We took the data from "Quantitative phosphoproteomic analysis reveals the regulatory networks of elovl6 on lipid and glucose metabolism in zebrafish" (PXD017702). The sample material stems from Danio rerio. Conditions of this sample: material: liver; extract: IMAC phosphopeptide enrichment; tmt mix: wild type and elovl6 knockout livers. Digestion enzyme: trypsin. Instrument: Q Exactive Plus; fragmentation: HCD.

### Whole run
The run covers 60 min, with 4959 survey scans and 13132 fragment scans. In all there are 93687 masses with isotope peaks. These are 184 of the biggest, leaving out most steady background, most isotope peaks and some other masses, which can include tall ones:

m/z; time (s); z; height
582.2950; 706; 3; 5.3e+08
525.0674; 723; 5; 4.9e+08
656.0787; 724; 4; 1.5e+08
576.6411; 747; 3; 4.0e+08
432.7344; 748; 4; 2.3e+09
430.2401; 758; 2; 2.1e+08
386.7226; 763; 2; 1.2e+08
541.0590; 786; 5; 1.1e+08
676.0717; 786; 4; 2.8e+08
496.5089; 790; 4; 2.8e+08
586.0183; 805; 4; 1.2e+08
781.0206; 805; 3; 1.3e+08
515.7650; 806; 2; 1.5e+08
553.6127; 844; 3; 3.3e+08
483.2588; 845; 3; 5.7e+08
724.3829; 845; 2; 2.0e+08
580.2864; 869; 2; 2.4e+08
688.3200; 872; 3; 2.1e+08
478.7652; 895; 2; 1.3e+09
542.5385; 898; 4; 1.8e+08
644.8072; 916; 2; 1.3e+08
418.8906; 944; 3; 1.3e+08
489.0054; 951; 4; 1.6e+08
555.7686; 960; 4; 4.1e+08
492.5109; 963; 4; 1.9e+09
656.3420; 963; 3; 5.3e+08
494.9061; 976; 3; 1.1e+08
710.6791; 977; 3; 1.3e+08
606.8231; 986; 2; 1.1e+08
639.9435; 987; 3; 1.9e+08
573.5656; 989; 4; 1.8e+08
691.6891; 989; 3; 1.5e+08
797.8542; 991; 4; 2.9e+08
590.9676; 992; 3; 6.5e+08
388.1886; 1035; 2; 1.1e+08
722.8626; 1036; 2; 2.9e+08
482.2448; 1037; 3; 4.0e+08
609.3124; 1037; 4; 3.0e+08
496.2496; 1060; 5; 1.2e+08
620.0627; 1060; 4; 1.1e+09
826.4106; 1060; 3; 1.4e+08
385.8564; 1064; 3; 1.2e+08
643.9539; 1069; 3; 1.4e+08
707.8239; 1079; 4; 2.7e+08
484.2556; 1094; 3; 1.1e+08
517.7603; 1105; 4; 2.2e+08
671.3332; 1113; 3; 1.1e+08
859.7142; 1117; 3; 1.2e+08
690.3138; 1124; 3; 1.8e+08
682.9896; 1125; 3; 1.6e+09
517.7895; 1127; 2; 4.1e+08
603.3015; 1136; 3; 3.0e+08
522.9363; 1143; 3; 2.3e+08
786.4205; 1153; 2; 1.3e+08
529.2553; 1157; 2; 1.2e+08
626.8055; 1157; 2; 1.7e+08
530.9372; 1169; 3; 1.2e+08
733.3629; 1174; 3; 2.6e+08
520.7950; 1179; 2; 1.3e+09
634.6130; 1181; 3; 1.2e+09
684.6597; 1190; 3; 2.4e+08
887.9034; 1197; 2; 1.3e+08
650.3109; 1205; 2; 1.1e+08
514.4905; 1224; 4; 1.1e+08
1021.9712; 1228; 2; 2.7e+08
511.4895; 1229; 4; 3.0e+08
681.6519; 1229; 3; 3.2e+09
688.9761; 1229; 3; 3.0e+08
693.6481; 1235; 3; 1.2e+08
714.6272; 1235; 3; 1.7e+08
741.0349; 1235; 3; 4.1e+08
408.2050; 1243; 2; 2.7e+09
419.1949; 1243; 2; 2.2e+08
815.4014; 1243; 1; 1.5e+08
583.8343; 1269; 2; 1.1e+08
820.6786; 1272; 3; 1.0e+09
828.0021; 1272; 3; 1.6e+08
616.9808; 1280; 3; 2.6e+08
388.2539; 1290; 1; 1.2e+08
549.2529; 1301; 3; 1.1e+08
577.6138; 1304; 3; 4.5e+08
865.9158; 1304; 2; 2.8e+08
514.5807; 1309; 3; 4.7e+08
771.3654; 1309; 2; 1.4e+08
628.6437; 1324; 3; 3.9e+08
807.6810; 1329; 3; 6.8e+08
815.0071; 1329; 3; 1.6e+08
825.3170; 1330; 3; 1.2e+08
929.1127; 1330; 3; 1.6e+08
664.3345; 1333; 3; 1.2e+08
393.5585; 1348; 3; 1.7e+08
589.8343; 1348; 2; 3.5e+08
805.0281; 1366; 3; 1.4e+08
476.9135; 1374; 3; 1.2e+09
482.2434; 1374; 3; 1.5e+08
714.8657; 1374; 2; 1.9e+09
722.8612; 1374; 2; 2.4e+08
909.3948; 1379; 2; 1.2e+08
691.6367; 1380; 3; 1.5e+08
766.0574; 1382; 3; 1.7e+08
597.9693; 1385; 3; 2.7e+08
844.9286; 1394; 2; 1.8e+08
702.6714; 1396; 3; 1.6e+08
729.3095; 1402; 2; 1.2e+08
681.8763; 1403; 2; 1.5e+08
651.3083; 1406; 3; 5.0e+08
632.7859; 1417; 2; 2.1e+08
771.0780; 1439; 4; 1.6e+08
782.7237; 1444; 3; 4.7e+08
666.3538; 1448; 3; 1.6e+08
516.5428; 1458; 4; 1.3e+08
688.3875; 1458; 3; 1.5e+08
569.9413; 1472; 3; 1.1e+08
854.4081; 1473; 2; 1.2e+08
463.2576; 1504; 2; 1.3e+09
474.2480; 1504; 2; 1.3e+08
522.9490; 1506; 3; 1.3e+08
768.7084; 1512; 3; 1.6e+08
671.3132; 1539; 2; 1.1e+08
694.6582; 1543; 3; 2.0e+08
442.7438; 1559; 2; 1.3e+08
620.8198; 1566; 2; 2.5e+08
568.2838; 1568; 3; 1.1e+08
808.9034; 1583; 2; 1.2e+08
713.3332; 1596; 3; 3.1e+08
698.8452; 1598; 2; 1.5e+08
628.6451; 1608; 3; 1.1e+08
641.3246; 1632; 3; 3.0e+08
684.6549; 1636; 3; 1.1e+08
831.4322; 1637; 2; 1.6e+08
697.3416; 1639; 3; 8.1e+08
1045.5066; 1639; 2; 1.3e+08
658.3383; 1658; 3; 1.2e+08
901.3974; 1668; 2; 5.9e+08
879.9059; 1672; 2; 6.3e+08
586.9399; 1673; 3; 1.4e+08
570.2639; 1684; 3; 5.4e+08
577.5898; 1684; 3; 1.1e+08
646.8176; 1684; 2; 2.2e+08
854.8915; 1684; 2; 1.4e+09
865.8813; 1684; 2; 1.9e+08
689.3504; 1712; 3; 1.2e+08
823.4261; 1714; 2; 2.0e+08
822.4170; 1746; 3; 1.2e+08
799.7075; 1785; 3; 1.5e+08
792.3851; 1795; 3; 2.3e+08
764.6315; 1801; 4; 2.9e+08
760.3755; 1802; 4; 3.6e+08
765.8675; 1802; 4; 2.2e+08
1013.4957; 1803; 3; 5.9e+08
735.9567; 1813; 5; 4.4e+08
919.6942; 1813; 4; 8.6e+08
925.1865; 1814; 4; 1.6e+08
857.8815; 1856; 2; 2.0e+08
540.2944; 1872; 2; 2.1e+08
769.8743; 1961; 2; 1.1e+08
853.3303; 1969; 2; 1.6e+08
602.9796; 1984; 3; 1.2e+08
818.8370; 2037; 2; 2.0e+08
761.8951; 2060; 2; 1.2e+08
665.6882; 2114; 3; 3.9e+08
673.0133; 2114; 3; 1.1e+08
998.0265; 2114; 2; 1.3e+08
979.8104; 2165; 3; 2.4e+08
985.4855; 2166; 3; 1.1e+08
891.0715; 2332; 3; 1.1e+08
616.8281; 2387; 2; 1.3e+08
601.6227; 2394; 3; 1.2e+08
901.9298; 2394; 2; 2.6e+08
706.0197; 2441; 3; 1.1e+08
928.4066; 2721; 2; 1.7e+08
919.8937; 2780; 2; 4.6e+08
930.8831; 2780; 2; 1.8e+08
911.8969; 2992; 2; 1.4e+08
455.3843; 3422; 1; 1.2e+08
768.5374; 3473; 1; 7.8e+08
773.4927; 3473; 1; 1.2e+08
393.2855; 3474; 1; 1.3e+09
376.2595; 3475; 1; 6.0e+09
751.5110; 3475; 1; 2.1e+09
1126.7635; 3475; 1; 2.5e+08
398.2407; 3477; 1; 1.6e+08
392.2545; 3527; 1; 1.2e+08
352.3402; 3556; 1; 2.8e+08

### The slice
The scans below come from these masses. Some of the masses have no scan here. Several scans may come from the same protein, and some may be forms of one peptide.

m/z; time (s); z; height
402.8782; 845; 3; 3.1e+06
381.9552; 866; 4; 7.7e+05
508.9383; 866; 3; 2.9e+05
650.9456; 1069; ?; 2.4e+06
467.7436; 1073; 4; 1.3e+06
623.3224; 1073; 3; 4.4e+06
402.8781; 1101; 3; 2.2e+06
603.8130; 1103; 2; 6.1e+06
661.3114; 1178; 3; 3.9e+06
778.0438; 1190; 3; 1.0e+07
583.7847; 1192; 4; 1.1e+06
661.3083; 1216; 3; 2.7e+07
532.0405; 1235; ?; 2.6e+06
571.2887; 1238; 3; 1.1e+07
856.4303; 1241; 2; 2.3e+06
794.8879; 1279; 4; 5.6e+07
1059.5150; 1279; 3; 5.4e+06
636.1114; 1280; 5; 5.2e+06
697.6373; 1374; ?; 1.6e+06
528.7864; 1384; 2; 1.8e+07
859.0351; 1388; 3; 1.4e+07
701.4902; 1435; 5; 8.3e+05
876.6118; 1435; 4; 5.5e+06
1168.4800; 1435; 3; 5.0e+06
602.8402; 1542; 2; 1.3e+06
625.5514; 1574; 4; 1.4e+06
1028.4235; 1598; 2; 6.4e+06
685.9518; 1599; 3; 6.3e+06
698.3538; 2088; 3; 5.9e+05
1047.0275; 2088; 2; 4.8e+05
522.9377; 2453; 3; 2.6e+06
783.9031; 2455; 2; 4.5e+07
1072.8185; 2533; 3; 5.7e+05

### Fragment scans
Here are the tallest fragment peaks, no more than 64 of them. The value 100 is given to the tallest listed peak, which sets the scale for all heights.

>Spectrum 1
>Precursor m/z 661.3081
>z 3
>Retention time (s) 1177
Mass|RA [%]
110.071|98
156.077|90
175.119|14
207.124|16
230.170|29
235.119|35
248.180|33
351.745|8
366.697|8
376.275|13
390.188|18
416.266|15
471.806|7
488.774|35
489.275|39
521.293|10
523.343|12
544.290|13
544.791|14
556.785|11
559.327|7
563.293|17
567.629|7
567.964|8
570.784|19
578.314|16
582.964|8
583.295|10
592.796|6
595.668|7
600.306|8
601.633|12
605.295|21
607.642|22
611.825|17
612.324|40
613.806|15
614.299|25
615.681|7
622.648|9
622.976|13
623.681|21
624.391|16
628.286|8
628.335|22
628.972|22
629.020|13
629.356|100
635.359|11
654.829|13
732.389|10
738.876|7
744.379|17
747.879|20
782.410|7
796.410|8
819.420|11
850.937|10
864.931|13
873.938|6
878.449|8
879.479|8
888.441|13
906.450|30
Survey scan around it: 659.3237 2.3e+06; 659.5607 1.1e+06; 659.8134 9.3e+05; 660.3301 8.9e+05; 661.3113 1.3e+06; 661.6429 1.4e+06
Fragment annotation: 110.071 H immonium | 156.077 y1 | 906.450 b7 | 230.170 whole tag | 614.299 b10++ | 605.295 b10-H2O++ | 747.879 b13-H3PO4++ | 570.784 b9++ | 390.188 y3 | 744.379 y7-H3PO4 | 578.314 b3 | 888.441 b7-H2O | 654.829 b11-H2O++ | 864.931 b15-H3PO4++ | 819.420 b6 | 521.293 b2 | 732.389 b5 | 796.410 b14-H3PO4++
Assignment: [+229.1629]-YQGPGSSPHSVVS[+79.9663]PHH [0.95]
From: PDZ and LIM domain protein 2 (pdlim2, A0A8M3AVD9)

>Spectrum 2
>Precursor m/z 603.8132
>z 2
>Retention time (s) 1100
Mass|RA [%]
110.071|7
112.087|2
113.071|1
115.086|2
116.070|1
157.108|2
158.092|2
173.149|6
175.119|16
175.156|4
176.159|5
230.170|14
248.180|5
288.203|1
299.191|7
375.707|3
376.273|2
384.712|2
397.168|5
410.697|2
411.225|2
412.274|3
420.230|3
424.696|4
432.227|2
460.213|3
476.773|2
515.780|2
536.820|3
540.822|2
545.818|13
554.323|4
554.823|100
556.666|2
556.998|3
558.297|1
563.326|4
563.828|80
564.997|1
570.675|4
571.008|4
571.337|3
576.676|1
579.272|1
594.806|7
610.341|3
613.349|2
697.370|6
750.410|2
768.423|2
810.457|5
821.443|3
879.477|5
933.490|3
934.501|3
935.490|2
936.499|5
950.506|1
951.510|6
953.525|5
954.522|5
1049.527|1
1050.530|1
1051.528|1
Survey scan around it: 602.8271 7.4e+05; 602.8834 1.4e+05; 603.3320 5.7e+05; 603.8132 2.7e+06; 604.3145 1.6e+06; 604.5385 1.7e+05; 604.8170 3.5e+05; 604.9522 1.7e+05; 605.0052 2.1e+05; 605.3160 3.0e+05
Fragment annotation: 554.823 prec-H3PO4++ | 175.119 y1 | 230.170 whole tag | 110.071 H immonium | 594.806 prec-H2O++ | 697.370 y7 | 810.457 y8 | 397.168 b1 | 424.696 b6++ | 460.213 b7++ | 412.274 b2-H3PO4 | 610.341 y6 | 821.443 b7-H3PO4 | 375.707 b6-H3PO4++ | 112.087 R-NH3 immonium | 411.225 b7-H3PO4++ | 613.349 b5-H3PO4 | 158.092 y1-NH3 | 157.108 y1-H2O | 750.410 b6-H3PO4 | 288.203 y2 | 579.272 b3-H2O
Assignment: [+229.1629]-S[+79.9663]ISGGHALR [0.99]
From: Tuberin isoform X2 (tsc2, A0AC58JCF9)

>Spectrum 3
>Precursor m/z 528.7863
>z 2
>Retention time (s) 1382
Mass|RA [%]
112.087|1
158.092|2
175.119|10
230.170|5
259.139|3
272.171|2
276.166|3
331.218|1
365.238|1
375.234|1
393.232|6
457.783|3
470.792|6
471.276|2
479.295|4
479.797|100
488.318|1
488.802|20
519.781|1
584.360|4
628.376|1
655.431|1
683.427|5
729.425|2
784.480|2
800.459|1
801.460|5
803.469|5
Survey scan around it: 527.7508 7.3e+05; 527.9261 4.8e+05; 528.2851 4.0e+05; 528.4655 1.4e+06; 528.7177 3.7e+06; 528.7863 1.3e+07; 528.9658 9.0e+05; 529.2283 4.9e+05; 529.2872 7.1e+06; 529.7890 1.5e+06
Fragment annotation: 479.797 prec-H3PO4++ | 175.119 y1 | 230.170 whole tag | 683.427 b5-H3PO4 | 584.360 b4-H3PO4 | 259.139 y2-NH3 | 276.166 y2 | 784.480 b6-H3PO4 | 158.092 y1-NH3 | 471.276 b3-H3PO4 | 112.087 R-NH3 immonium | 628.376 y6-H3PO4 | 331.218 b1 | 488.318 y4 | 375.234 y3 | 519.781 prec-H2O++
Assignment: [+229.1629]-TAS[+79.9663]LVTR [0.98]
From: non-specific serine/threonine protein kinase (taok1a, X1WGA8)

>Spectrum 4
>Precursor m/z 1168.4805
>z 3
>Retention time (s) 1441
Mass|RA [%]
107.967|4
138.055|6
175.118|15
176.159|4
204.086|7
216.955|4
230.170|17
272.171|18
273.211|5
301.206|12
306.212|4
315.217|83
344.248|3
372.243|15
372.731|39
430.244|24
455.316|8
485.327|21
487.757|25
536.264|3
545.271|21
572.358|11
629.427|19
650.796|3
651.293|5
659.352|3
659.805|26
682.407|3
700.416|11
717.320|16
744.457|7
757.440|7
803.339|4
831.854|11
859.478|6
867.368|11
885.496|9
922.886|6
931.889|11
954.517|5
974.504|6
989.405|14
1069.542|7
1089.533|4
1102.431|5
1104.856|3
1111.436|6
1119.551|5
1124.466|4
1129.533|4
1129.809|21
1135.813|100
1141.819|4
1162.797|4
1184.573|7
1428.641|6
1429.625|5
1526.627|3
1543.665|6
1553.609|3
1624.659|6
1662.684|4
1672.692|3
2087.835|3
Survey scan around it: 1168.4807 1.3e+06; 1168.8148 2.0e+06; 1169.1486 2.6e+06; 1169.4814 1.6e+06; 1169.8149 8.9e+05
Fragment annotation: 1135.813 prec-H3PO4+++ | 315.217 y3++ | 372.731 y4++ | 659.805 y9++ | 487.757 y6++ | 430.244 y5++ | 545.271 y7++ | 485.327 b3 | 629.427 y3 | 272.171 y2 | 230.170 whole tag | 717.320 y10++ | 372.243 b2 | 175.118 y1 | 989.405 y16++ | 301.206 b1 | 700.416 b5 | 831.854 y13++ | 572.358 b4 | 931.889 y15++ | 867.368 y14++ | 885.496 b7 | 455.316 internal-K[+229.1629]P | 1184.573 b10-H3PO4 | 757.440 b6 | 1069.542 b9-H3PO4 | 744.457 y4 | 922.886 y15-H2O++ | 1428.641 b12-H3PO4 | 1543.665 b13-H3PO4 | 859.478 y5 | 974.504 y6 | 1111.436 y18++ | 273.211 a1 | 954.517 b8-H3PO4 | 1102.431 y18-H2O++ | 651.293 y9-NH3++ | 1089.533 y7 | 1162.797 prec-NH3+++ | 803.339 y12++ | 1662.684 y13 | 536.264 y7-H2O++ | 650.796 y9-H2O++ | 682.407 b5-H2O | 2087.835 b19-H3PO4 | 1526.627 b12 | 344.248 a2
Assignment: [+229.1629]-AALSQGQS[+79.9663]DDEDDEAGGDDNDDDDDK[+229.1629]PR [0.99]
From: ATP-binding cassette sub-family F member 1 (abcf1, A0A8M9PN87)

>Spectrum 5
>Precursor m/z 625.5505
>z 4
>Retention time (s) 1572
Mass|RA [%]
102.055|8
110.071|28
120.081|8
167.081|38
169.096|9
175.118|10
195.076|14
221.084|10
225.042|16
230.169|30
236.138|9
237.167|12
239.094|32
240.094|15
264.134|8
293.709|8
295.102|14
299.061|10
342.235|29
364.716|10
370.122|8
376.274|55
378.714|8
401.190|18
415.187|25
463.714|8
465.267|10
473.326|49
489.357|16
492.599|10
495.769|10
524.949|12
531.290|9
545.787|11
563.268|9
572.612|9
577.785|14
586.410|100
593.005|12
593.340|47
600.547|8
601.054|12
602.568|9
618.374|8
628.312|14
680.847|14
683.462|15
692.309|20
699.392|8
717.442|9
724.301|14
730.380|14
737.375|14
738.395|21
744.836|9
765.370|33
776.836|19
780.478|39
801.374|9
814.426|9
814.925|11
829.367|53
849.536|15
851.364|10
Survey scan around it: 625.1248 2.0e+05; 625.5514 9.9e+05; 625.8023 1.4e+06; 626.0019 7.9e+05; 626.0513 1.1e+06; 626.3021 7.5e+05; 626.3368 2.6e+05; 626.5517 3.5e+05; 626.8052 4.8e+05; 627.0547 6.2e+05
Fragment annotation: 586.410 y3 | 376.274 y1 | 829.367 b5 | 765.370 b5-CH4SO | 230.169 whole tag | 342.235 y4++ | 110.071 H immonium | 415.187 b5++ | 738.395 y12-H3PO4++ | 692.309 b4 | 776.836 b12++ | 489.357 y2 | 683.462 y4 | 849.536 y6-H3PO4 | 628.312 b4-CH4SO | 601.054 prec-H3PO4++++ | 801.374 a5 | 563.268 b3 | 102.055 E immonium | 463.714 b6++ | 293.709 y3++
Assignment: [+229.1629]-GM[+15.9949]EEHPPPSAC[+57.0215]NPS[+79.9663]PPLK[+229.1629] [0.98]
From: Tuberin isoform X2 (tsc2, A0AC58JCF9)

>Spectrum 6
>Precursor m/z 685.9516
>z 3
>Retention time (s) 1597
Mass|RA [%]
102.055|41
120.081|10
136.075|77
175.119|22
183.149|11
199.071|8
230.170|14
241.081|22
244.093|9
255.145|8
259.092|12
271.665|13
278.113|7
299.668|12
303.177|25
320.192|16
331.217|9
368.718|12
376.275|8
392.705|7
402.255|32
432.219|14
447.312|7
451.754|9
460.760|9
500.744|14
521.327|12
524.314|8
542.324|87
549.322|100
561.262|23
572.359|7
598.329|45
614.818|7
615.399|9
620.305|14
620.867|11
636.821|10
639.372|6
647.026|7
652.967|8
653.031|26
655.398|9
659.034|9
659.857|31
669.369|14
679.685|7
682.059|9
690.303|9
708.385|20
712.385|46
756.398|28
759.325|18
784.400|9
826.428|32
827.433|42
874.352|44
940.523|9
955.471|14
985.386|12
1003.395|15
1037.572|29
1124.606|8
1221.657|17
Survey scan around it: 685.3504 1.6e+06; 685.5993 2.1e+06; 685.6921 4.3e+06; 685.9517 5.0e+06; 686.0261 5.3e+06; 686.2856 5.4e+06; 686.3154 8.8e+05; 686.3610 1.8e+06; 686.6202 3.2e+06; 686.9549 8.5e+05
Fragment annotation: 549.322 b3 | 136.075 Y immonium | 712.385 b4 | 874.352 y7-H3PO4 | 102.055 E immonium | 826.428 b5 | 402.255 b2 | 303.177 y2 | 561.262 y4 | 175.119 y1 | 241.081 internal-EE-H2O | 759.325 y6-H3PO4 | 1003.395 y8-H3PO4 | 230.170 whole tag | 432.219 y3 | 955.471 b6 | 259.092 internal-EE | 521.327 a3 | 120.081 F immonium | 244.093 internal-NE | 331.217 b1 | 690.303 y5 | 278.113 internal-YN
Assignment: [+229.1629]-TAFYNEEDS[+79.9663]EEEQR [0.99]
From: PH-interacting protein (phip, A0A8M9PE61)

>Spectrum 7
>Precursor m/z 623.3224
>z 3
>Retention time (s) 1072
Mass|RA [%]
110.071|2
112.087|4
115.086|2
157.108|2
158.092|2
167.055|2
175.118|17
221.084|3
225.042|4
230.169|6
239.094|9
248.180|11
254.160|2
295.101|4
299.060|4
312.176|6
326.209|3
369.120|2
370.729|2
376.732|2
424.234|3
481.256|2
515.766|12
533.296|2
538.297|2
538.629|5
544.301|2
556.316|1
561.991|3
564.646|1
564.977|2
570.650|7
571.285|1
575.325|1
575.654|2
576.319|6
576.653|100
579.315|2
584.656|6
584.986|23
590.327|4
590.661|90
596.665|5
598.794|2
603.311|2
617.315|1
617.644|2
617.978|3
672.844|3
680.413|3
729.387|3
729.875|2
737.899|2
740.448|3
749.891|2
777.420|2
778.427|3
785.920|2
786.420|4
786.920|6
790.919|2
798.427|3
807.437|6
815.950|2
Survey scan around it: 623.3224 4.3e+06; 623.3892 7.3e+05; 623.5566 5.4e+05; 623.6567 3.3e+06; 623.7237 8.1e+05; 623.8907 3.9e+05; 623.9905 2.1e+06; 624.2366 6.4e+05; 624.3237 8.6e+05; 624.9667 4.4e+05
Fragment annotation: 590.661 prec-H3PO4+++ | 175.118 y1 | 515.766 b8-H3PO4++ | 230.169 whole tag | 112.087 R-NH3 immonium | 617.978 prec-NH3+++ iso1 | 798.427 b13-H3PO4++ | 424.234 b6++ | 740.448 y6 | 617.644 prec-NH3+++ | 481.256 b7++ | 370.729 y6++ | 158.092 y1-NH3 | 157.108 y1-H2O | 617.315 prec-H2O+++
Assignment: [+229.1629]-SSVGMRNS[+79.9663]PQALRR [0.90]
From: non-specific serine/threonine protein kinase (taok1a, X1WGA8)

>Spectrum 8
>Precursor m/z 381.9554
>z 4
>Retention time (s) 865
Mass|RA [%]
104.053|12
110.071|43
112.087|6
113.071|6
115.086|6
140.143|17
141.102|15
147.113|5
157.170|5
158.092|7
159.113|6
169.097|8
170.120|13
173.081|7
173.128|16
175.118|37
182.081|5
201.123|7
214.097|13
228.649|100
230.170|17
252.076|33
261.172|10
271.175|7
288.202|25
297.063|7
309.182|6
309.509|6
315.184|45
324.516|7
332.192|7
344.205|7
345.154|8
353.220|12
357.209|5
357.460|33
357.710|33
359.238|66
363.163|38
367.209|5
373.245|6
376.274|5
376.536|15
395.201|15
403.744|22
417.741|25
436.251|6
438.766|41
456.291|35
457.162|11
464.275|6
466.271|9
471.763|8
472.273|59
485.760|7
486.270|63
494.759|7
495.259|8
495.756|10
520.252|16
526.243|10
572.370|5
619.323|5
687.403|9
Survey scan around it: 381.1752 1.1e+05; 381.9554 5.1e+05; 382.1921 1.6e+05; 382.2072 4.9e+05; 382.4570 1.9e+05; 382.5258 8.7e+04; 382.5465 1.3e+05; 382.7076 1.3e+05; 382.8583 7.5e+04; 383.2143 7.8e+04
Fragment annotation: 228.649 y4++ | 359.238 y3 | 486.270 b6-H3PO4++ | 110.071 H immonium | 175.118 y1 | 456.291 y4 | 357.710 prec-H3PO4++++ iso1 | 357.460 prec-H3PO4++++ | 288.202 y2 | 417.741 b5-H3PO4++ | 230.170 whole tag | 141.102 internal-PA-CO | 353.220 b4-H3PO4++ | 169.097 internal-PA | 271.175 y2-NH3 | 158.092 y1-NH3 | 436.251 b2-H3PO4 | 112.087 R-NH3 immonium
Assignment: [+229.1629]-HS[+79.9663]LREHPALR [0.99]
From: Catechol O-methyltransferase domain-containing protein 1 isoform X1 (LOC101884692, A0AC58GZK0)

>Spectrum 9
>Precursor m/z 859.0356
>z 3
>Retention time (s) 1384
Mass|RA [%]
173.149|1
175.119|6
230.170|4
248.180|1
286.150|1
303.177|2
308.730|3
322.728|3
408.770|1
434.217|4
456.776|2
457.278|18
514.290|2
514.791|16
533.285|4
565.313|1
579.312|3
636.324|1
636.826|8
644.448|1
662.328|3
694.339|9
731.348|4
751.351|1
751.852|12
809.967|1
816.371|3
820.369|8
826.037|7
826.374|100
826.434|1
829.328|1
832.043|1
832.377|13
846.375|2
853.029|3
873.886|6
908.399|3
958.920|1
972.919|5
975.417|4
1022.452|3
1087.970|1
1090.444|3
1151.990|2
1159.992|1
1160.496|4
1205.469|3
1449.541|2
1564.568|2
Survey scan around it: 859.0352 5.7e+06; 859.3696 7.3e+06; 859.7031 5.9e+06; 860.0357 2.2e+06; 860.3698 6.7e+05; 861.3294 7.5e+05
Fragment annotation: 826.374 prec-H3PO4+++ | 457.278 b5++ | 514.791 b6++ | 751.852 b10++ | 694.339 b9++ | 636.826 b8++ | 873.886 b12++ | 175.119 y1 | 972.919 b14-H3PO4++ | 230.170 whole tag | 975.417 y8-H3PO4 | 731.348 y6-H3PO4 | 533.285 y4 | 434.217 y3 | 1090.444 y9-H3PO4 | 816.371 b11++ | 322.728 b2++ | 579.312 b7++ | 853.029 prec-H2O+++ | 908.399 b13-H3PO4++ | 662.328 y5 | 1022.452 b15-H3PO4++ | 1205.469 y10-H3PO4 | 1449.541 y12-H3PO4 | 1564.568 y13-H3PO4 | 846.375 y7-H3PO4 | 303.177 y2 | 644.448 b2 | 286.150 y2-NH3 | 829.328 y6 | 1087.970 b16-H3PO4++
Assignment: [+229.1629]-GK[+229.1629]PGDDEDDDEDS[+79.9663]EVMQR [0.99]
From: ATP-binding cassette sub-family F member 1 (abcf1, A0A8M9PN87)

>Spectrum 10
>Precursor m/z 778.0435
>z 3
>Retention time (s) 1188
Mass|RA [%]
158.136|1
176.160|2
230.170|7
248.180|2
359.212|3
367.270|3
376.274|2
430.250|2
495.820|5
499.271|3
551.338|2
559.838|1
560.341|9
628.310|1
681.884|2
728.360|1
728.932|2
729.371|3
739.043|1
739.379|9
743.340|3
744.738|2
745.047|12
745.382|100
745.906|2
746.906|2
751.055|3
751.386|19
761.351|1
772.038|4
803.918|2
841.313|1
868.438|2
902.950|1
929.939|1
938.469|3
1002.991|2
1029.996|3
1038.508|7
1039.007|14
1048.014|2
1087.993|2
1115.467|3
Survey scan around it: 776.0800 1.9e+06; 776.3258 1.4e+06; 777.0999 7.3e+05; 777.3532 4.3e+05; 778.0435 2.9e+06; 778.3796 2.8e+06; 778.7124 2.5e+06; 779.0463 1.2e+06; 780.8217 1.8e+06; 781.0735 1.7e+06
Fragment annotation: 745.382 prec-H3PO4+++ | 560.341 y6++ | 230.170 whole tag | 495.820 y5++ | 772.038 prec-H2O+++ | 1115.467 b8-H3PO4 | 359.212 b1 | 938.469 y13-H3PO4++ | 743.340 b5-H3PO4 | 499.271 b3-H3PO4 | 367.270 y2++ | 376.274 y1 | 681.884 y8++ | 868.438 y11++ | 803.918 y10++ | 551.338 y6-H2O++ | 430.250 b2 | 902.950 y12-H3PO4++ | 929.939 b13-H3PO4++ | 841.313 b5 | 628.310 b4-H3PO4
Assignment: [+229.1629]-EAS[+79.9663]EDEQDEGAEK[+229.1629]K[+229.1629] [0.99]
From: ATP-binding cassette sub-family F member 1 (abcf1, A0A8M9PN87)

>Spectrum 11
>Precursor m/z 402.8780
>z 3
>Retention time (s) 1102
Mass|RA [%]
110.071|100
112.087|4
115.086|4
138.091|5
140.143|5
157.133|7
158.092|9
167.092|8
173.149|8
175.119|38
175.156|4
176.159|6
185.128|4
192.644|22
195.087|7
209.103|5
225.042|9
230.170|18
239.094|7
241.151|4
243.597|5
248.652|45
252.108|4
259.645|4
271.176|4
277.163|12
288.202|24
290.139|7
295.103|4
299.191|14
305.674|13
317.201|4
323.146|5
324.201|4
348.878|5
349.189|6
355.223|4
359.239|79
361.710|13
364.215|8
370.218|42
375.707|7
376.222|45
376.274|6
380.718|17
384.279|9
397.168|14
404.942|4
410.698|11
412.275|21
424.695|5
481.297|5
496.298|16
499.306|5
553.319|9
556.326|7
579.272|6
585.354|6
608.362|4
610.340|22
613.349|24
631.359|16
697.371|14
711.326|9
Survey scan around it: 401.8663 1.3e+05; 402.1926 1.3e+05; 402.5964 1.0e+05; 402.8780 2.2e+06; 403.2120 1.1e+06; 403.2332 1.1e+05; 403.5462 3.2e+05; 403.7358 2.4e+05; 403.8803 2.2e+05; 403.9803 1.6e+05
Same neutral mass as scan 2, in a different charge state and at about the same time. Shared peaks include scan 2's b1, b6++, y1, y2, y6 and y7.
Fragment annotation: 110.071 H immonium | 359.239 y3 | 248.652 y4++ | 370.218 prec-H3PO4+++ | 175.119 y1 | 288.202 y2 | 613.349 b5-H3PO4 | 610.340 y6 | 412.275 b2-H3PO4 | 230.170 whole tag | 496.298 y4 | 697.371 y7 | 397.168 b1 | 305.674 y6++ | 277.163 y5++ | 158.092 y1-NH3 | 553.319 y5 | 711.326 b5 | 167.092 internal-GH-CO | 556.326 b4-H3PO4 | 375.707 b6-H3PO4++ | 195.087 internal-GH | 157.133 internal-AL-CO | 349.189 y7++ | 579.272 b3-H2O | 499.306 b3-H3PO4 | 209.103 internal-HA | 424.695 b6++ | 323.146 internal-GGHA | 112.087 R-NH3 immonium | 252.108 internal-GGH | 185.128 internal-AL | 271.176 y2-NH3
Assignment: [+229.1629]-S[+79.9663]ISGGHALR [0.99]
From: Tuberin isoform X2 (tsc2, A0AC58JCF9)

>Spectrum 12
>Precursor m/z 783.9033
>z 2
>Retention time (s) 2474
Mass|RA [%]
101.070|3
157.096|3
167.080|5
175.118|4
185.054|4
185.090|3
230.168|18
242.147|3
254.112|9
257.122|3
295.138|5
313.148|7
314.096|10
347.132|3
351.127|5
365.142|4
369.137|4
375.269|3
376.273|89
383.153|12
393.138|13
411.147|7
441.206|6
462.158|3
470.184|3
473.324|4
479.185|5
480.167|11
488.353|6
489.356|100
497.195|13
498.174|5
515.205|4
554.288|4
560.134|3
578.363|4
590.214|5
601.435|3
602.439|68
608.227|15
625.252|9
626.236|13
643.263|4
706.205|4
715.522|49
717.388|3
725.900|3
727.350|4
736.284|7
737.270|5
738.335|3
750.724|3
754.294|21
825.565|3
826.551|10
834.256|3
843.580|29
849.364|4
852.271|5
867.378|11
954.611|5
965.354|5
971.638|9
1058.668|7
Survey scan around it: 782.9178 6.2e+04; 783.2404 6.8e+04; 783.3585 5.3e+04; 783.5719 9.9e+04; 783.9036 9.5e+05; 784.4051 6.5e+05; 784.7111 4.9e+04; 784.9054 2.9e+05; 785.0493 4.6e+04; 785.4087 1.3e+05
Fragment annotation: 489.356 y2 | 376.273 y1 | 602.439 y3 | 715.522 y4 | 843.580 y5 | 754.294 b7-H3PO4 | 230.168 whole tag | 626.236 b6-H3PO4 | 867.378 b8-H3PO4 | 314.096 b3-H3PO4 | 826.551 y5-NH3 | 971.638 y6 | 411.147 b4-H3PO4 | 1058.668 y7 | 313.148 internal-PSQ | 441.206 internal-PSQQ | 498.174 b5-H3PO4 | 167.080 internal-PS-H2O | 954.611 y6-NH3 | 295.138 internal-PSQ-H2O | 852.271 b7 | 965.354 b8 | 706.205 b6-H2O | 578.363 y8++ | 554.288 internal-PSQQL | 242.147 internal-QL | 157.096 internal-PS-CO | 257.122 internal-QQ | 185.090 internal-PS | 101.070 Q immonium | 834.256 b7-H2O
Assignment: [+42.0106]-SDS[+79.9663]PSQQLIIK[+229.1629] [0.95]
From: Transcription factor ETV6 isoform X1 (etv6, A0AC58J558)

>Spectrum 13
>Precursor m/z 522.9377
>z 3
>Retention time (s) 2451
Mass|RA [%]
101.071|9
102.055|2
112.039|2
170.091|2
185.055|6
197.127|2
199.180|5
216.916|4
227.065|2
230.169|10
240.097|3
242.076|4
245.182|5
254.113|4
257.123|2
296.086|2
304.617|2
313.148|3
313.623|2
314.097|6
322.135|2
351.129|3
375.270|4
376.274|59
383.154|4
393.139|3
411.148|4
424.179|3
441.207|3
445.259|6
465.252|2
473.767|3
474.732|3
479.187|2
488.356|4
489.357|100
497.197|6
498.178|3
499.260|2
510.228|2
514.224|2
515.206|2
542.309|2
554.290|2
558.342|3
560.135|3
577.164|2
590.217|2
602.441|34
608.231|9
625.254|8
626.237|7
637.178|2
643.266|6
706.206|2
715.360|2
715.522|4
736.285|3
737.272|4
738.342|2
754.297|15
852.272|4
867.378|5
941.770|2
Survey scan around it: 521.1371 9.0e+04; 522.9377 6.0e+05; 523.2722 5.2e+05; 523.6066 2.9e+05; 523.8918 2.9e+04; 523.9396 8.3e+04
Same neutral mass as scan 12, at another charge and at about the same time. Shared peaks include scan 12's b7, y1, y2, y3 and y4.
Fragment annotation: 489.357 y2 | 376.274 y1 | 602.441 y3 | 754.297 b7-H3PO4 | 230.169 whole tag | 101.071 Q immonium | 626.237 b6-H3PO4 | 314.097 b3-H3PO4 | 245.182 y2++ | 867.378 b8-H3PO4 | 852.272 b7 | 715.522 y4 | 411.148 b4-H3PO4 | 441.207 internal-PSQQ | 498.178 b5-H3PO4 | 313.148 internal-PSQ | 257.123 internal-QQ | 554.290 internal-PSQQL | 102.055 a1 | 227.065 b2-H2O | 706.206 b6-H2O
Assignment: [+42.0106]-SDS[+79.9663]PSQQLIIK[+229.1629] [0.55]; alternatively [+42.0106]-S[+79.9663]DSPSQQLIIK[+229.1629] [0.35]
From: Transcription factor ETV6 isoform X1 (etv6, A0AC58J558)

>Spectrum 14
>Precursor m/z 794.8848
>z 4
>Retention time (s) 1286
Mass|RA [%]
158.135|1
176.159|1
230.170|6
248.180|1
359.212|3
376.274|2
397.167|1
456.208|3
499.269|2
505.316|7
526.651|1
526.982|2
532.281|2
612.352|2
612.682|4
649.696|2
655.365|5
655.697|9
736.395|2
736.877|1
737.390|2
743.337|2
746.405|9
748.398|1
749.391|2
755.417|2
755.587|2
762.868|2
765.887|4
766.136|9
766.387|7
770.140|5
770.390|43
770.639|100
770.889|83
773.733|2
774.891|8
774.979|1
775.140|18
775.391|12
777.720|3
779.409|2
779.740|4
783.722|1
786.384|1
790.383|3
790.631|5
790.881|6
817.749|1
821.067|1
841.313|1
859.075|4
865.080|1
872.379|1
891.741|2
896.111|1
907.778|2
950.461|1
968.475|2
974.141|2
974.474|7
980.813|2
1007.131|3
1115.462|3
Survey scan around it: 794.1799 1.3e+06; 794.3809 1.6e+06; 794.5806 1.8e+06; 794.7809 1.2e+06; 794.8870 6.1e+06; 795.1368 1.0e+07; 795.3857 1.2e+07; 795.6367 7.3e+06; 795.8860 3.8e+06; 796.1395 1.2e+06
Compared with scan 10, this peptide measures about 844.40 Da heavier. Shared peaks include that scan's b1, b5 and y1.
Fragment annotation: 770.639 prec-H3PO4++++ iso1 | 770.889 prec-H3PO4++++ iso2 | 770.390 prec-H3PO4++++ | 655.697 y11+++ iso1 | 505.316 y2 | 230.170 whole tag | 790.881 prec-NH3++++ iso1 | 655.365 y11+++ | 790.631 prec-NH3++++ | 779.740 y14+++ iso1 | 612.682 y10+++ iso1 | 359.212 b1 | 790.383 prec-H2O++++ | 1115.462 b8-H3PO4 | 499.269 b3-H3PO4 | 779.409 y14+++ | 743.337 b5-H3PO4 | 612.352 y10+++ | 736.395 y13+++ | 526.982 y7+++ iso1 | 376.274 y1 | 526.651 y7+++ | 817.749 y15+++ | 841.313 b5 | 872.379 b6-H3PO4 | 748.398 y4
Assignment: [+229.1629]-EAS[+79.9663]EDEQDEGAEK[+229.1629]K[+229.1629]DENEK[+229.1629] [0.90]
From: ATP-binding cassette sub-family F member 1 (abcf1, A0A8M9PN87)

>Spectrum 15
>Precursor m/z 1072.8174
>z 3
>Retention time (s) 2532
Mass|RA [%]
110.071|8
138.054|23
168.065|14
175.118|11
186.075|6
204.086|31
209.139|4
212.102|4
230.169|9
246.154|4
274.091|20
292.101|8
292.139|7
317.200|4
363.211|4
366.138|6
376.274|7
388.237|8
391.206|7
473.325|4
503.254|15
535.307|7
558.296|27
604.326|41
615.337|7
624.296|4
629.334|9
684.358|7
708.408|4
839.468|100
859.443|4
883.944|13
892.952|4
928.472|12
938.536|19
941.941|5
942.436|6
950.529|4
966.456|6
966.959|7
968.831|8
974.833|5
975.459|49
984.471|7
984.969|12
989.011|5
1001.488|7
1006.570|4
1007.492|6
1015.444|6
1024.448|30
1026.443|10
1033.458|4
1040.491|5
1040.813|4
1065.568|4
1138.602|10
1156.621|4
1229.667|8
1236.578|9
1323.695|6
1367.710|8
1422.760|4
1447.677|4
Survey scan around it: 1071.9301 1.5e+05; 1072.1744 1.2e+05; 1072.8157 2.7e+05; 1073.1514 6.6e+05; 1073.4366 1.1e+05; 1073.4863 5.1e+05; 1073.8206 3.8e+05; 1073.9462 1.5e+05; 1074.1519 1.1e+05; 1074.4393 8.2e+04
Fragment annotation: 839.468 y8 | 604.326 b4-H3PO4 | 558.296 y5 | 938.536 y9 | 175.118 y1 | 1026.443 b8-H3PO4 | 629.334 y6 | 1236.578 b10-H3PO4 | 230.169 whole tag | 110.071 H immonium | 1229.667 y12 | 388.237 b2 | 391.206 internal-PGHV | 535.307 b3 | 615.337 y12++ | 292.139 internal-PGH | 942.436 y18++ iso1 | 941.941 y18++ | 212.102 internal-PN | 1447.677 b12-H3PO4 | 246.154 y2 | 892.952 y18-H3PO4++ | 859.443 b7-H3PO4 | 317.200 b1
Assignment: [+229.1629]-SAFS[+79.9663]PSAS[+79.9663]PLPNSTSS[+79.9663]PGHVPLAPNTAR [0.60]; alternatively [+229.1629]-SAFS[+79.9663]PSAS[+79.9663]PLPNSTS[+79.9663]SPGHVPLAPNTAR [0.15]; alternatively [+229.1629]-SAFS[+79.9663]PSAS[+79.9663]PLPNS[+79.9663]TSSPGHVPLAPNTAR [0.10]; alternatively [+229.1629]-SAFS[+79.9663]PSAS[+79.9663]PLPNST[+79.9663]SSPGHVPLAPNTAR [0.10]
From: Transcription factor ETV6 isoform X1 (etv6, A0AC58J558)

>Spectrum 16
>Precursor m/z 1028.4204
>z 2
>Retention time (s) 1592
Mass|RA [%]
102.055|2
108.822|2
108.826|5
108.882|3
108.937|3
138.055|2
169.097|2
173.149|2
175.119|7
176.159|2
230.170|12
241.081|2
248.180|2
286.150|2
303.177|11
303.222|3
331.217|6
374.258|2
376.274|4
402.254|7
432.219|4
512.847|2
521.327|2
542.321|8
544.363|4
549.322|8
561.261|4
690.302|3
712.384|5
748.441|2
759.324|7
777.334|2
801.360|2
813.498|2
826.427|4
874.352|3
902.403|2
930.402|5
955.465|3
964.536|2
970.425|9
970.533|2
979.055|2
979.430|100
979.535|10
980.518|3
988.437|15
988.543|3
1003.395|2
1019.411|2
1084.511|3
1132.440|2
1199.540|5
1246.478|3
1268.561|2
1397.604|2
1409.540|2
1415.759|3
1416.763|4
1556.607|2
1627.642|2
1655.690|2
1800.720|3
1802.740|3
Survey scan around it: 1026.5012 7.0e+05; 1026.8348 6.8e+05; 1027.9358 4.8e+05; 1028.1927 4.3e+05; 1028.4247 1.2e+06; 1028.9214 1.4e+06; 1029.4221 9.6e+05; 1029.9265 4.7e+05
Same neutral mass as scan 6, at another charge and at about the same time. Recurring here: scan 6's b4, b5, b6, y1, y2, y3, y4 and y5.
Fragment annotation: 979.430 prec-H3PO4++ | 230.170 whole tag | 303.177 y2 | 549.322 b3 | 402.254 b2 | 175.119 y1 | 759.324 y6-H3PO4 | 331.217 b1 | 712.384 b4 | 1199.540 b8 | 561.261 y4 | 826.427 b5 | 432.219 y3 | 955.465 b6 | 1084.511 b7 | 690.302 y5 | 874.352 y7-H3PO4 | 303.222 a1 | 1246.478 y10-H3PO4 | 1019.411 prec-H2O++ | 1409.540 y11-H3PO4 | 521.327 a3 | 374.258 a2 | 1003.395 y8-H3PO4 | 1397.604 b10-H3PO4 | 1627.642 y13-H3PO4 | 1268.561 b9-H3PO4 | 286.150 y2-NH3 | 102.055 E immonium | 1132.440 y9-H3PO4 | 1556.607 y12-H3PO4 | 1655.690 b12-H3PO4
Assignment: [+229.1629]-TAFYNEEDS[+79.9663]EEEQR [0.99]
From: PH-interacting protein (phip, A0A8M9PE61)

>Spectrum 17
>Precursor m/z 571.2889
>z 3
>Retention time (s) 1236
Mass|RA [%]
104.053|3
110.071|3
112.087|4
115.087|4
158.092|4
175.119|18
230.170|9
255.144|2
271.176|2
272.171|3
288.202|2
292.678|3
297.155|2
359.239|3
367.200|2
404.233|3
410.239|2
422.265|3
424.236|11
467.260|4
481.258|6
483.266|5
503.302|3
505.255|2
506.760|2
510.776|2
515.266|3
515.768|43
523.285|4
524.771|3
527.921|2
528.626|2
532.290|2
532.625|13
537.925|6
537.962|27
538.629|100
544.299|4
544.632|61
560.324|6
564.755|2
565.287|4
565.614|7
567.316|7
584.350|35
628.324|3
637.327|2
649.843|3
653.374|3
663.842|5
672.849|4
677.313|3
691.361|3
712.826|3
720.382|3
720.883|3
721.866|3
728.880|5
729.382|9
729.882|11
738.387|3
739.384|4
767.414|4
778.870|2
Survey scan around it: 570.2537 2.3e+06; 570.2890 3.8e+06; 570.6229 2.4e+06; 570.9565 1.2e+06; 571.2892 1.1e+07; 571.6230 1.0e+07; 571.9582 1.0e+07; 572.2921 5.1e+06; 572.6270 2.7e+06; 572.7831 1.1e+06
Relative to scan 7, this peptide measures about 156.10 Da lighter. Shared peaks include scan 7's b6++, b7++ and y1. Moved by the same mass, divided by the ion's charge: that scan's y6 to 584.350 (y5 here), y6++ to 292.678 (y5++ here).
Fragment annotation: 538.629 prec-H3PO4+++ | 515.768 b8-H3PO4++ | 584.350 y5 | 175.119 y1 | 424.236 b6++ | 230.170 whole tag | 565.614 prec-NH3+++ | 560.324 b4 | 481.258 b7++ | 663.842 b11-H3PO4++ | 112.087 R-NH3 immonium | 158.092 y1-NH3 | 565.287 prec-H2O+++ | 767.414 y7-H3PO4 | 691.361 b5 | 503.302 b3 | 104.053 M immonium | 720.883 b12-H3PO4++ iso1 | 404.233 b2 | 653.374 y6-H3PO4 | 628.324 b10-H3PO4++ | 359.239 y3 | 720.382 b12-H3PO4++ | 677.313 b10++ | 712.826 b11++ | 292.678 y5++ | 271.176 y2-NH3 | 288.202 y2 | 410.239 internal-PQAL | 564.755 b8++ | 297.155 internal-PQA
Assignment: [+229.1629]-SSVGMRNS[+79.9663]PQALR [0.99]
From: non-specific serine/threonine protein kinase (taok1a, X1WGA8)

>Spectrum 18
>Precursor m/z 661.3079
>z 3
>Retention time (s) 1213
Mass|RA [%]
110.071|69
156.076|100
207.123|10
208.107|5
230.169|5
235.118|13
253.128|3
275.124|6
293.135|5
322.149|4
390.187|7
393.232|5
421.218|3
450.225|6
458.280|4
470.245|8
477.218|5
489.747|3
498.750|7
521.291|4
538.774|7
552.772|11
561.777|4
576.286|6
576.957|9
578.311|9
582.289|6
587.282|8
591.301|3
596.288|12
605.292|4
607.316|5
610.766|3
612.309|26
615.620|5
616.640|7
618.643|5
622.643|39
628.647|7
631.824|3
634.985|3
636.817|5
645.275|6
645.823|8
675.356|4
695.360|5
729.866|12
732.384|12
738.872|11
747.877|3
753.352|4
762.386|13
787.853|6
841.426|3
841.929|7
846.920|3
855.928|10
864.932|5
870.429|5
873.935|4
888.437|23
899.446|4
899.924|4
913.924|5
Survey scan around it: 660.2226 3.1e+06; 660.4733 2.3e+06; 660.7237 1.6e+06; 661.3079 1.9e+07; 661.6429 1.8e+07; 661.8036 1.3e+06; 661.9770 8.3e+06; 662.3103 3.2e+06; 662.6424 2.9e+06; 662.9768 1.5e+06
The same precursor as scan 1. A modification may sit on another residue here, which would move the fragments between the two sites. The peaks in common include scan 1's b2, b3, b5, y1 and y3.
Fragment annotation: 156.076 y1 | 110.071 H immonium | 888.437 b7-H3PO4 | 235.118 internal-PH | 762.386 y7 | 732.384 b5 | 207.123 internal-PH-CO | 578.311 b3 | 498.750 y9++ | 628.647 prec-H3PO4+++ | 390.187 y3 | 275.124 y2-H2O | 450.225 y8++ | 787.853 b13-H2O++ | 645.275 b10-H2O++ | 576.286 y5 | 230.169 whole tag | 864.932 b15-H3PO4++ | 293.135 y2 | 913.924 b15++ | 607.316 internal-PHSVVS | 393.232 b1 | 477.218 y4 | 521.291 b2 | 605.292 b10-H3PO4++ | 753.352 b12++ | 561.777 b9-H3PO4++ | 322.149 internal-PHS | 899.446 y8 | 489.747 y9-H2O++ | 610.766 b9++ | 747.877 b13-H3PO4++ | 421.218 internal-PHSV
Assignment: [+229.1629]-YQGPGSS[+79.9663]PHSVVSPHH [0.85]; alternatively [+229.1629]-YQGPGS[+79.9663]SPHSVVSPHH [0.15]
From: PDZ and LIM domain protein 2 (pdlim2, A0A8M3AVD9)

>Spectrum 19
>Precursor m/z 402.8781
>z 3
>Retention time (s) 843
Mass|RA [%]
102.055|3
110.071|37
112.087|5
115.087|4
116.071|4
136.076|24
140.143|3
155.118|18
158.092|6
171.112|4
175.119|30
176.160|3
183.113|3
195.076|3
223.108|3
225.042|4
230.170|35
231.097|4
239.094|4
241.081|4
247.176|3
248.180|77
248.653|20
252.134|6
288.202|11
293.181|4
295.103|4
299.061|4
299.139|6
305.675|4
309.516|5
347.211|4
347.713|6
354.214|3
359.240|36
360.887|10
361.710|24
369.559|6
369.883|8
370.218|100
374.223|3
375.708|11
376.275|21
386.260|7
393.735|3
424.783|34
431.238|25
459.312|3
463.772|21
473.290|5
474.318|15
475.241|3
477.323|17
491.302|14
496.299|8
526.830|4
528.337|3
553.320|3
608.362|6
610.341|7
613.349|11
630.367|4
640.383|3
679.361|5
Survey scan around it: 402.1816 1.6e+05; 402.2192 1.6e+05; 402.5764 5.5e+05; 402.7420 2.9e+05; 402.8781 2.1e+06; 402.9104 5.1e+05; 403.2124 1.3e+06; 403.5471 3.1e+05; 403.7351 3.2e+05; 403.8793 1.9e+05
The same precursor as scan 11, but 4 min earlier. A modification may sit on another residue here, which would move the fragments between the two sites. Shared peaks include that scan's y1, y2, y3, y4, y4++, y5, y6 and y6++.
Fragment annotation: 370.218 prec-H3PO4+++ | 110.071 H immonium | 359.240 y3 | 230.170 whole tag | 175.119 y1 | 248.653 y4++ | 613.349 b5-H3PO4 | 375.708 b6-H3PO4++ | 288.202 y2 | 496.299 y4 | 610.341 y6 | 158.092 y1-NH3 | 679.361 y7-H3PO4 | 112.087 R-NH3 immonium | 305.675 y6++ | 553.320 y5
Assignment: [+229.1629]-SIS[+79.9663]GGHALR [0.70]; alternatively [+229.1629]-S[+79.9663]ISGGHALR [0.30]
From: Tuberin isoform X2 (tsc2, A0AC58JCF9)

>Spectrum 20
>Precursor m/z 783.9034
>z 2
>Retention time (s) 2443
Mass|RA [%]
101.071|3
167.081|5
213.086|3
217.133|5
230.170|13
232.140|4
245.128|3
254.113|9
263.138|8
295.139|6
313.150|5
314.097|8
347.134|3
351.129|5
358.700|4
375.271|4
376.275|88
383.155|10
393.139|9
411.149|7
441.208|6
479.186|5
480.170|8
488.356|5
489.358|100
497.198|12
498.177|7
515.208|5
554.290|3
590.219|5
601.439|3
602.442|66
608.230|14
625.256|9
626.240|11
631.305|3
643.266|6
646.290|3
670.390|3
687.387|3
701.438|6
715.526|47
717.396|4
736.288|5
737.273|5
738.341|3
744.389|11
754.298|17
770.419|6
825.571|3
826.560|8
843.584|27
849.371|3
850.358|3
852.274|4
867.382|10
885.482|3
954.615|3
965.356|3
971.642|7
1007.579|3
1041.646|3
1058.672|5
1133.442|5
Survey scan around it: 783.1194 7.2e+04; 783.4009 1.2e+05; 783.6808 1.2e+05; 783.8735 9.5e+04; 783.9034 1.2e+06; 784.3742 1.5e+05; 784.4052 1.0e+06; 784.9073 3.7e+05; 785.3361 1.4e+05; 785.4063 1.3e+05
The same precursor as scan 12. The peaks in common include that scan's b8, y1, y2, y3, y4, y5, y6 and y7.
Fragment annotation: 489.358 y2 | 376.275 y1 | 602.442 y3 | 715.526 y4 | 843.584 y5 | 754.298 b7-H3PO4 | 230.170 whole tag | 626.240 b6-H3PO4 | 867.382 b8-H3PO4 | 314.097 b3-H3PO4 | 826.560 y5-NH3 | 971.642 y6 | 411.149 b4-H3PO4 | 498.177 b5-H3PO4 | 441.208 internal-PSQQ | 295.139 internal-PSQ-H2O | 1058.672 y7 | 313.150 internal-PSQ | 852.274 b7 | 670.390 y10-H3PO4++ | 954.615 y6-NH3 | 965.356 b8 | 554.290 internal-PSQQL | 101.071 Q immonium | 1041.646 y7-NH3
Assignment: [+42.0106]-SDS[+79.9663]PSQQLIIK[+229.1629] [0.98]
From: Transcription factor ETV6 isoform X1 (etv6, A0AC58J558)

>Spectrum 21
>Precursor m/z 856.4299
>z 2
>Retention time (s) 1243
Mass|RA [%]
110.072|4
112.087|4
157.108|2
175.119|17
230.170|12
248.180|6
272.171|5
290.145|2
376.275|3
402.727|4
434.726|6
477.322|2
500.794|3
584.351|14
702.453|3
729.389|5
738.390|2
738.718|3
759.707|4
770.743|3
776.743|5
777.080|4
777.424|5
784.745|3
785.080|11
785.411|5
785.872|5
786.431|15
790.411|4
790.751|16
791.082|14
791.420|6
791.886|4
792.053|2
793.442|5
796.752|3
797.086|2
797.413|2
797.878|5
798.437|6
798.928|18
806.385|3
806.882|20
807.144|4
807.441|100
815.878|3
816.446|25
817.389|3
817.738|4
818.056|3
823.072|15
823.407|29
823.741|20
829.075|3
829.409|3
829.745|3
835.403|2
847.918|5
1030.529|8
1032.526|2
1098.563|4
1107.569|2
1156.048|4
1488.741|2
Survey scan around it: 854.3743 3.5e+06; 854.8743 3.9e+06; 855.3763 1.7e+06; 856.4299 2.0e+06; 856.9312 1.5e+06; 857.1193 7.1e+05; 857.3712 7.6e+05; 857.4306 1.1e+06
Fragment annotation: 807.441 prec-H3PO4++ | 175.119 y1 | 584.351 y5 | 230.170 whole tag | 1030.529 b8-H3PO4 | 847.918 prec-NH3++ | 112.087 R-NH3 immonium | 157.108 y1-H2O
Assignment: [+229.1629]-SSVGMRNS[+79.9663]PQALR [0.50]; alternatively [+229.1629]-S[+79.9663]SVGMRNSPQALR [0.05]
From: non-specific serine/threonine protein kinase (taok1a, X1WGA8), if the peptide is right

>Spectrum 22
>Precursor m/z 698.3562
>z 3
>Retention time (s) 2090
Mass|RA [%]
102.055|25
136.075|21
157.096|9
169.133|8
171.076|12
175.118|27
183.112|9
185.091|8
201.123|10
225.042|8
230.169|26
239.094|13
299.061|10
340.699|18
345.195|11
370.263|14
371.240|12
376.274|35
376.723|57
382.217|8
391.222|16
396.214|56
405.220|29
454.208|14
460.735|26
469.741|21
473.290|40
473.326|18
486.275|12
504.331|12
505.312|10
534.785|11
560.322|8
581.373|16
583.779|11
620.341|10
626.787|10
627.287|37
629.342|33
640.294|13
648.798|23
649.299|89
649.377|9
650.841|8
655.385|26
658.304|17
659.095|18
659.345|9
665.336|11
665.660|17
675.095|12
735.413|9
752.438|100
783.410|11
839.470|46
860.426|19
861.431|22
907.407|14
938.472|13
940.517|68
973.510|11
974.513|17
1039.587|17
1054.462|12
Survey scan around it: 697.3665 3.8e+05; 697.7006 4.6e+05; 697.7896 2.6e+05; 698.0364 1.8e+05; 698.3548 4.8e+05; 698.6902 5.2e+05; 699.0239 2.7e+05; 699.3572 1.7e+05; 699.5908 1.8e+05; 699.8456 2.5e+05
Fragment annotation: 752.438 y7 | 940.517 y9 | 376.723 y7++ | 839.470 y8 | 473.290 b3 | 629.342 b5-H3PO4 | 175.118 y1 | 230.169 whole tag | 655.385 y6 | 102.055 E immonium | 1039.587 y10 | 907.407 b7-H2O | 1054.462 b8 | 735.413 y7-NH3 | 560.322 b4
Assignment: [+229.1629]-GSVSS[+79.9663]PTEVTSPPNVGLR [0.95]
From: PH-interacting protein (phip, A0A8M9PE61)

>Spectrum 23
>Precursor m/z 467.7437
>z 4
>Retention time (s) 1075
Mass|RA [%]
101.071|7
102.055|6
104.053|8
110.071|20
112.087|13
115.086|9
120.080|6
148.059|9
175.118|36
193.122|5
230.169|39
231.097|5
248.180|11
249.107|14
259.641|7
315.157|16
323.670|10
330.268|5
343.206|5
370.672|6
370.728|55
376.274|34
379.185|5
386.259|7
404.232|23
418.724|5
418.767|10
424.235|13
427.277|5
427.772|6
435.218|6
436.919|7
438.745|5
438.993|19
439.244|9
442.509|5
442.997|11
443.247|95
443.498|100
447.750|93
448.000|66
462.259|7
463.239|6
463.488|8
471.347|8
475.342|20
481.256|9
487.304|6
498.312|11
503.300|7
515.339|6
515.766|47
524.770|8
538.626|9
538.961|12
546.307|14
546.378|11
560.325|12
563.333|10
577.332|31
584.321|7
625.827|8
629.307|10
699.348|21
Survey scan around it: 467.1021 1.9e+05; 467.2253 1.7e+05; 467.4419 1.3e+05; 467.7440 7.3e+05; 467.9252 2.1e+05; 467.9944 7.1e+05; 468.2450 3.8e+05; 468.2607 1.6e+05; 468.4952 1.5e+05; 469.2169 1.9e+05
Same neutral mass as scan 7, in a different charge state and at about the same time. The peaks in common include scan 7's b6++, b7++, y1 and y6++.
Fragment annotation: 443.498 prec-H3PO4++++ iso1 | 443.247 prec-H3PO4++++ | 370.728 y6++ | 515.766 b8-H3PO4++ | 230.169 whole tag | 175.118 y1 | 404.232 b2 | 112.087 R-NH3 immonium | 424.235 b6++ | 560.325 b4 | 498.312 y4-NH3 | 481.256 b7++ | 463.488 prec-NH3++++ | 104.053 M immonium | 101.071 Q immonium | 503.300 b3 | 462.259 y8-H3PO4++ | 463.239 prec-H2O++++ | 515.339 y4 | 427.277 y3-NH3
Assignment: [+229.1629]-SSVGMRNS[+79.9663]PQALRR [0.99]
From: non-specific serine/threonine protein kinase (taok1a, X1WGA8)

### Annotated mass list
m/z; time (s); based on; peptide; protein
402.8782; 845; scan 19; [+229.1629]-SIS[+79.9663]GGHALR (site uncertain); tsc2
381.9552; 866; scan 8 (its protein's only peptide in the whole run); [+229.1629]-HS[+79.9663]LREHPALR; Catechol O-methyltransferase domain-containing protein 1 isoform X1 (A0AC58GZK0) (rests on one peptide)
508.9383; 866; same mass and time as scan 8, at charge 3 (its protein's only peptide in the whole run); [+229.1629]-HS[+79.9663]LREHPALR; Catechol O-methyltransferase domain-containing protein 1 isoform X1 (A0AC58GZK0) (rests on one peptide)
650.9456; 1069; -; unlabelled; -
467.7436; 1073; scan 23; [+229.1629]-SSVGMRNS[+79.9663]PQALRR; taok1a
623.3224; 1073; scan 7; [+229.1629]-SSVGMRNS[+79.9663]PQALRR; taok1a
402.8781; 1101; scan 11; [+229.1629]-S[+79.9663]ISGGHALR; tsc2
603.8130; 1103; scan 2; [+229.1629]-S[+79.9663]ISGGHALR; tsc2
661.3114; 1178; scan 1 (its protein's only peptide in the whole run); [+229.1629]-YQGPGSSPHSVVS[+79.9663]PHH; pdlim2 (rests on one peptide)
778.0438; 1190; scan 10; [+229.1629]-EAS[+79.9663]EDEQDEGAEK[+229.1629]K[+229.1629]; abcf1
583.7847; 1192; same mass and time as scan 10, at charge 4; [+229.1629]-EAS[+79.9663]EDEQDEGAEK[+229.1629]K[+229.1629]; abcf1
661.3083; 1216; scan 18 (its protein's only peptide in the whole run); [+229.1629]-YQGPGSS[+79.9663]PHSVVSPHH (site uncertain); pdlim2 (rests on one peptide)
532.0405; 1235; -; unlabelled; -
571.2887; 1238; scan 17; [+229.1629]-SSVGMRNS[+79.9663]PQALR; taok1a
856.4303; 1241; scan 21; [+229.1629]-SSVGMRNS[+79.9663]PQALR (uncertain); taok1a, if the peptide is right
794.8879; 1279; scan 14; [+229.1629]-EAS[+79.9663]EDEQDEGAEK[+229.1629]K[+229.1629]DENEK[+229.1629]; abcf1
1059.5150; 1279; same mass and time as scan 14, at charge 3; [+229.1629]-EAS[+79.9663]EDEQDEGAEK[+229.1629]K[+229.1629]DENEK[+229.1629]; abcf1
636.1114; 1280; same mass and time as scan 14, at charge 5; [+229.1629]-EAS[+79.9663]EDEQDEGAEK[+229.1629]K[+229.1629]DENEK[+229.1629]; abcf1
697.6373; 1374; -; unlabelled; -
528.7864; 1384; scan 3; [+229.1629]-TAS[+79.9663]LVTR; taok1a
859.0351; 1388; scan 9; [+229.1629]-GK[+229.1629]PGDDEDDDEDS[+79.9663]EVMQR; abcf1
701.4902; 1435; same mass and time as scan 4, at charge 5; [+229.1629]-AALSQGQS[+79.9663]DDEDDEAGGDDNDDDDDK[+229.1629]PR; abcf1
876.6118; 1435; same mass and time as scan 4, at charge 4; [+229.1629]-AALSQGQS[+79.9663]DDEDDEAGGDDNDDDDDK[+229.1629]PR; abcf1
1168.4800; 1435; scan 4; [+229.1629]-AALSQGQS[+79.9663]DDEDDEAGGDDNDDDDDK[+229.1629]PR; abcf1
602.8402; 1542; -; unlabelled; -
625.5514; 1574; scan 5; [+229.1629]-GM[+15.9949]EEHPPPSAC[+57.0215]NPS[+79.9663]PPLK[+229.1629]; tsc2
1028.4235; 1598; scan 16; [+229.1629]-TAFYNEEDS[+79.9663]EEEQR; phip
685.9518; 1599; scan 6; [+229.1629]-TAFYNEEDS[+79.9663]EEEQR; phip
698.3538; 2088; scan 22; [+229.1629]-GSVSS[+79.9663]PTEVTSPPNVGLR; phip
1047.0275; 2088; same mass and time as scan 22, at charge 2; [+229.1629]-GSVSS[+79.9663]PTEVTSPPNVGLR; phip
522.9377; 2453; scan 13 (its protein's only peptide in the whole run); [+42.0106]-SDS[+79.9663]PSQQLIIK[+229.1629] (site uncertain); etv6 (rests on one peptide)
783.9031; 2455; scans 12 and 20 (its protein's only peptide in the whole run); [+42.0106]-SDS[+79.9663]PSQQLIIK[+229.1629]; etv6 (rests on one peptide)
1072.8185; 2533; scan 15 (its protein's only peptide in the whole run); [+229.1629]-SAFS[+79.9663]PSAS[+79.9663]PLPNSTSS[+79.9663]PGHVPLAPNTAR (site uncertain); etv6 (rests on one peptide)

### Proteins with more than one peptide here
- Scans 2, 5, 11 and 19: 2 peptides of Tuberin isoform X2 (tsc2, A0AC58JCF9). These scans cover residues 1129-1137 and 1174-1191 of its 1818 residues.
- Scans 3, 7, 17 and 23: 3 peptides of non-specific serine/threonine protein kinase (taok1a, X1WGA8). These scans cover residues 446-452 and 980-993 of its 1023 residues. Scan 21 may belong here too.
- Scans 4, 9, 10 and 14: 4 peptides of ATP-binding cassette sub-family F member 1 (abcf1, A0A8M9PN87). These scans cover residues 71-88, 122-149 and 176-194 of its 876 residues.
- Scans 6, 16 and 22: 2 peptides of PH-interacting protein (phip, A0A8M9PE61). These scans cover residues 668-685 and 1761-1774 of its 1807 residues.
- Scans 12, 13, 15 and 20: 2 peptides of Transcription factor ETV6 isoform X1 (etv6, A0AC58J558). These scans cover residues 2-12 and 16-43 of its 445 residues.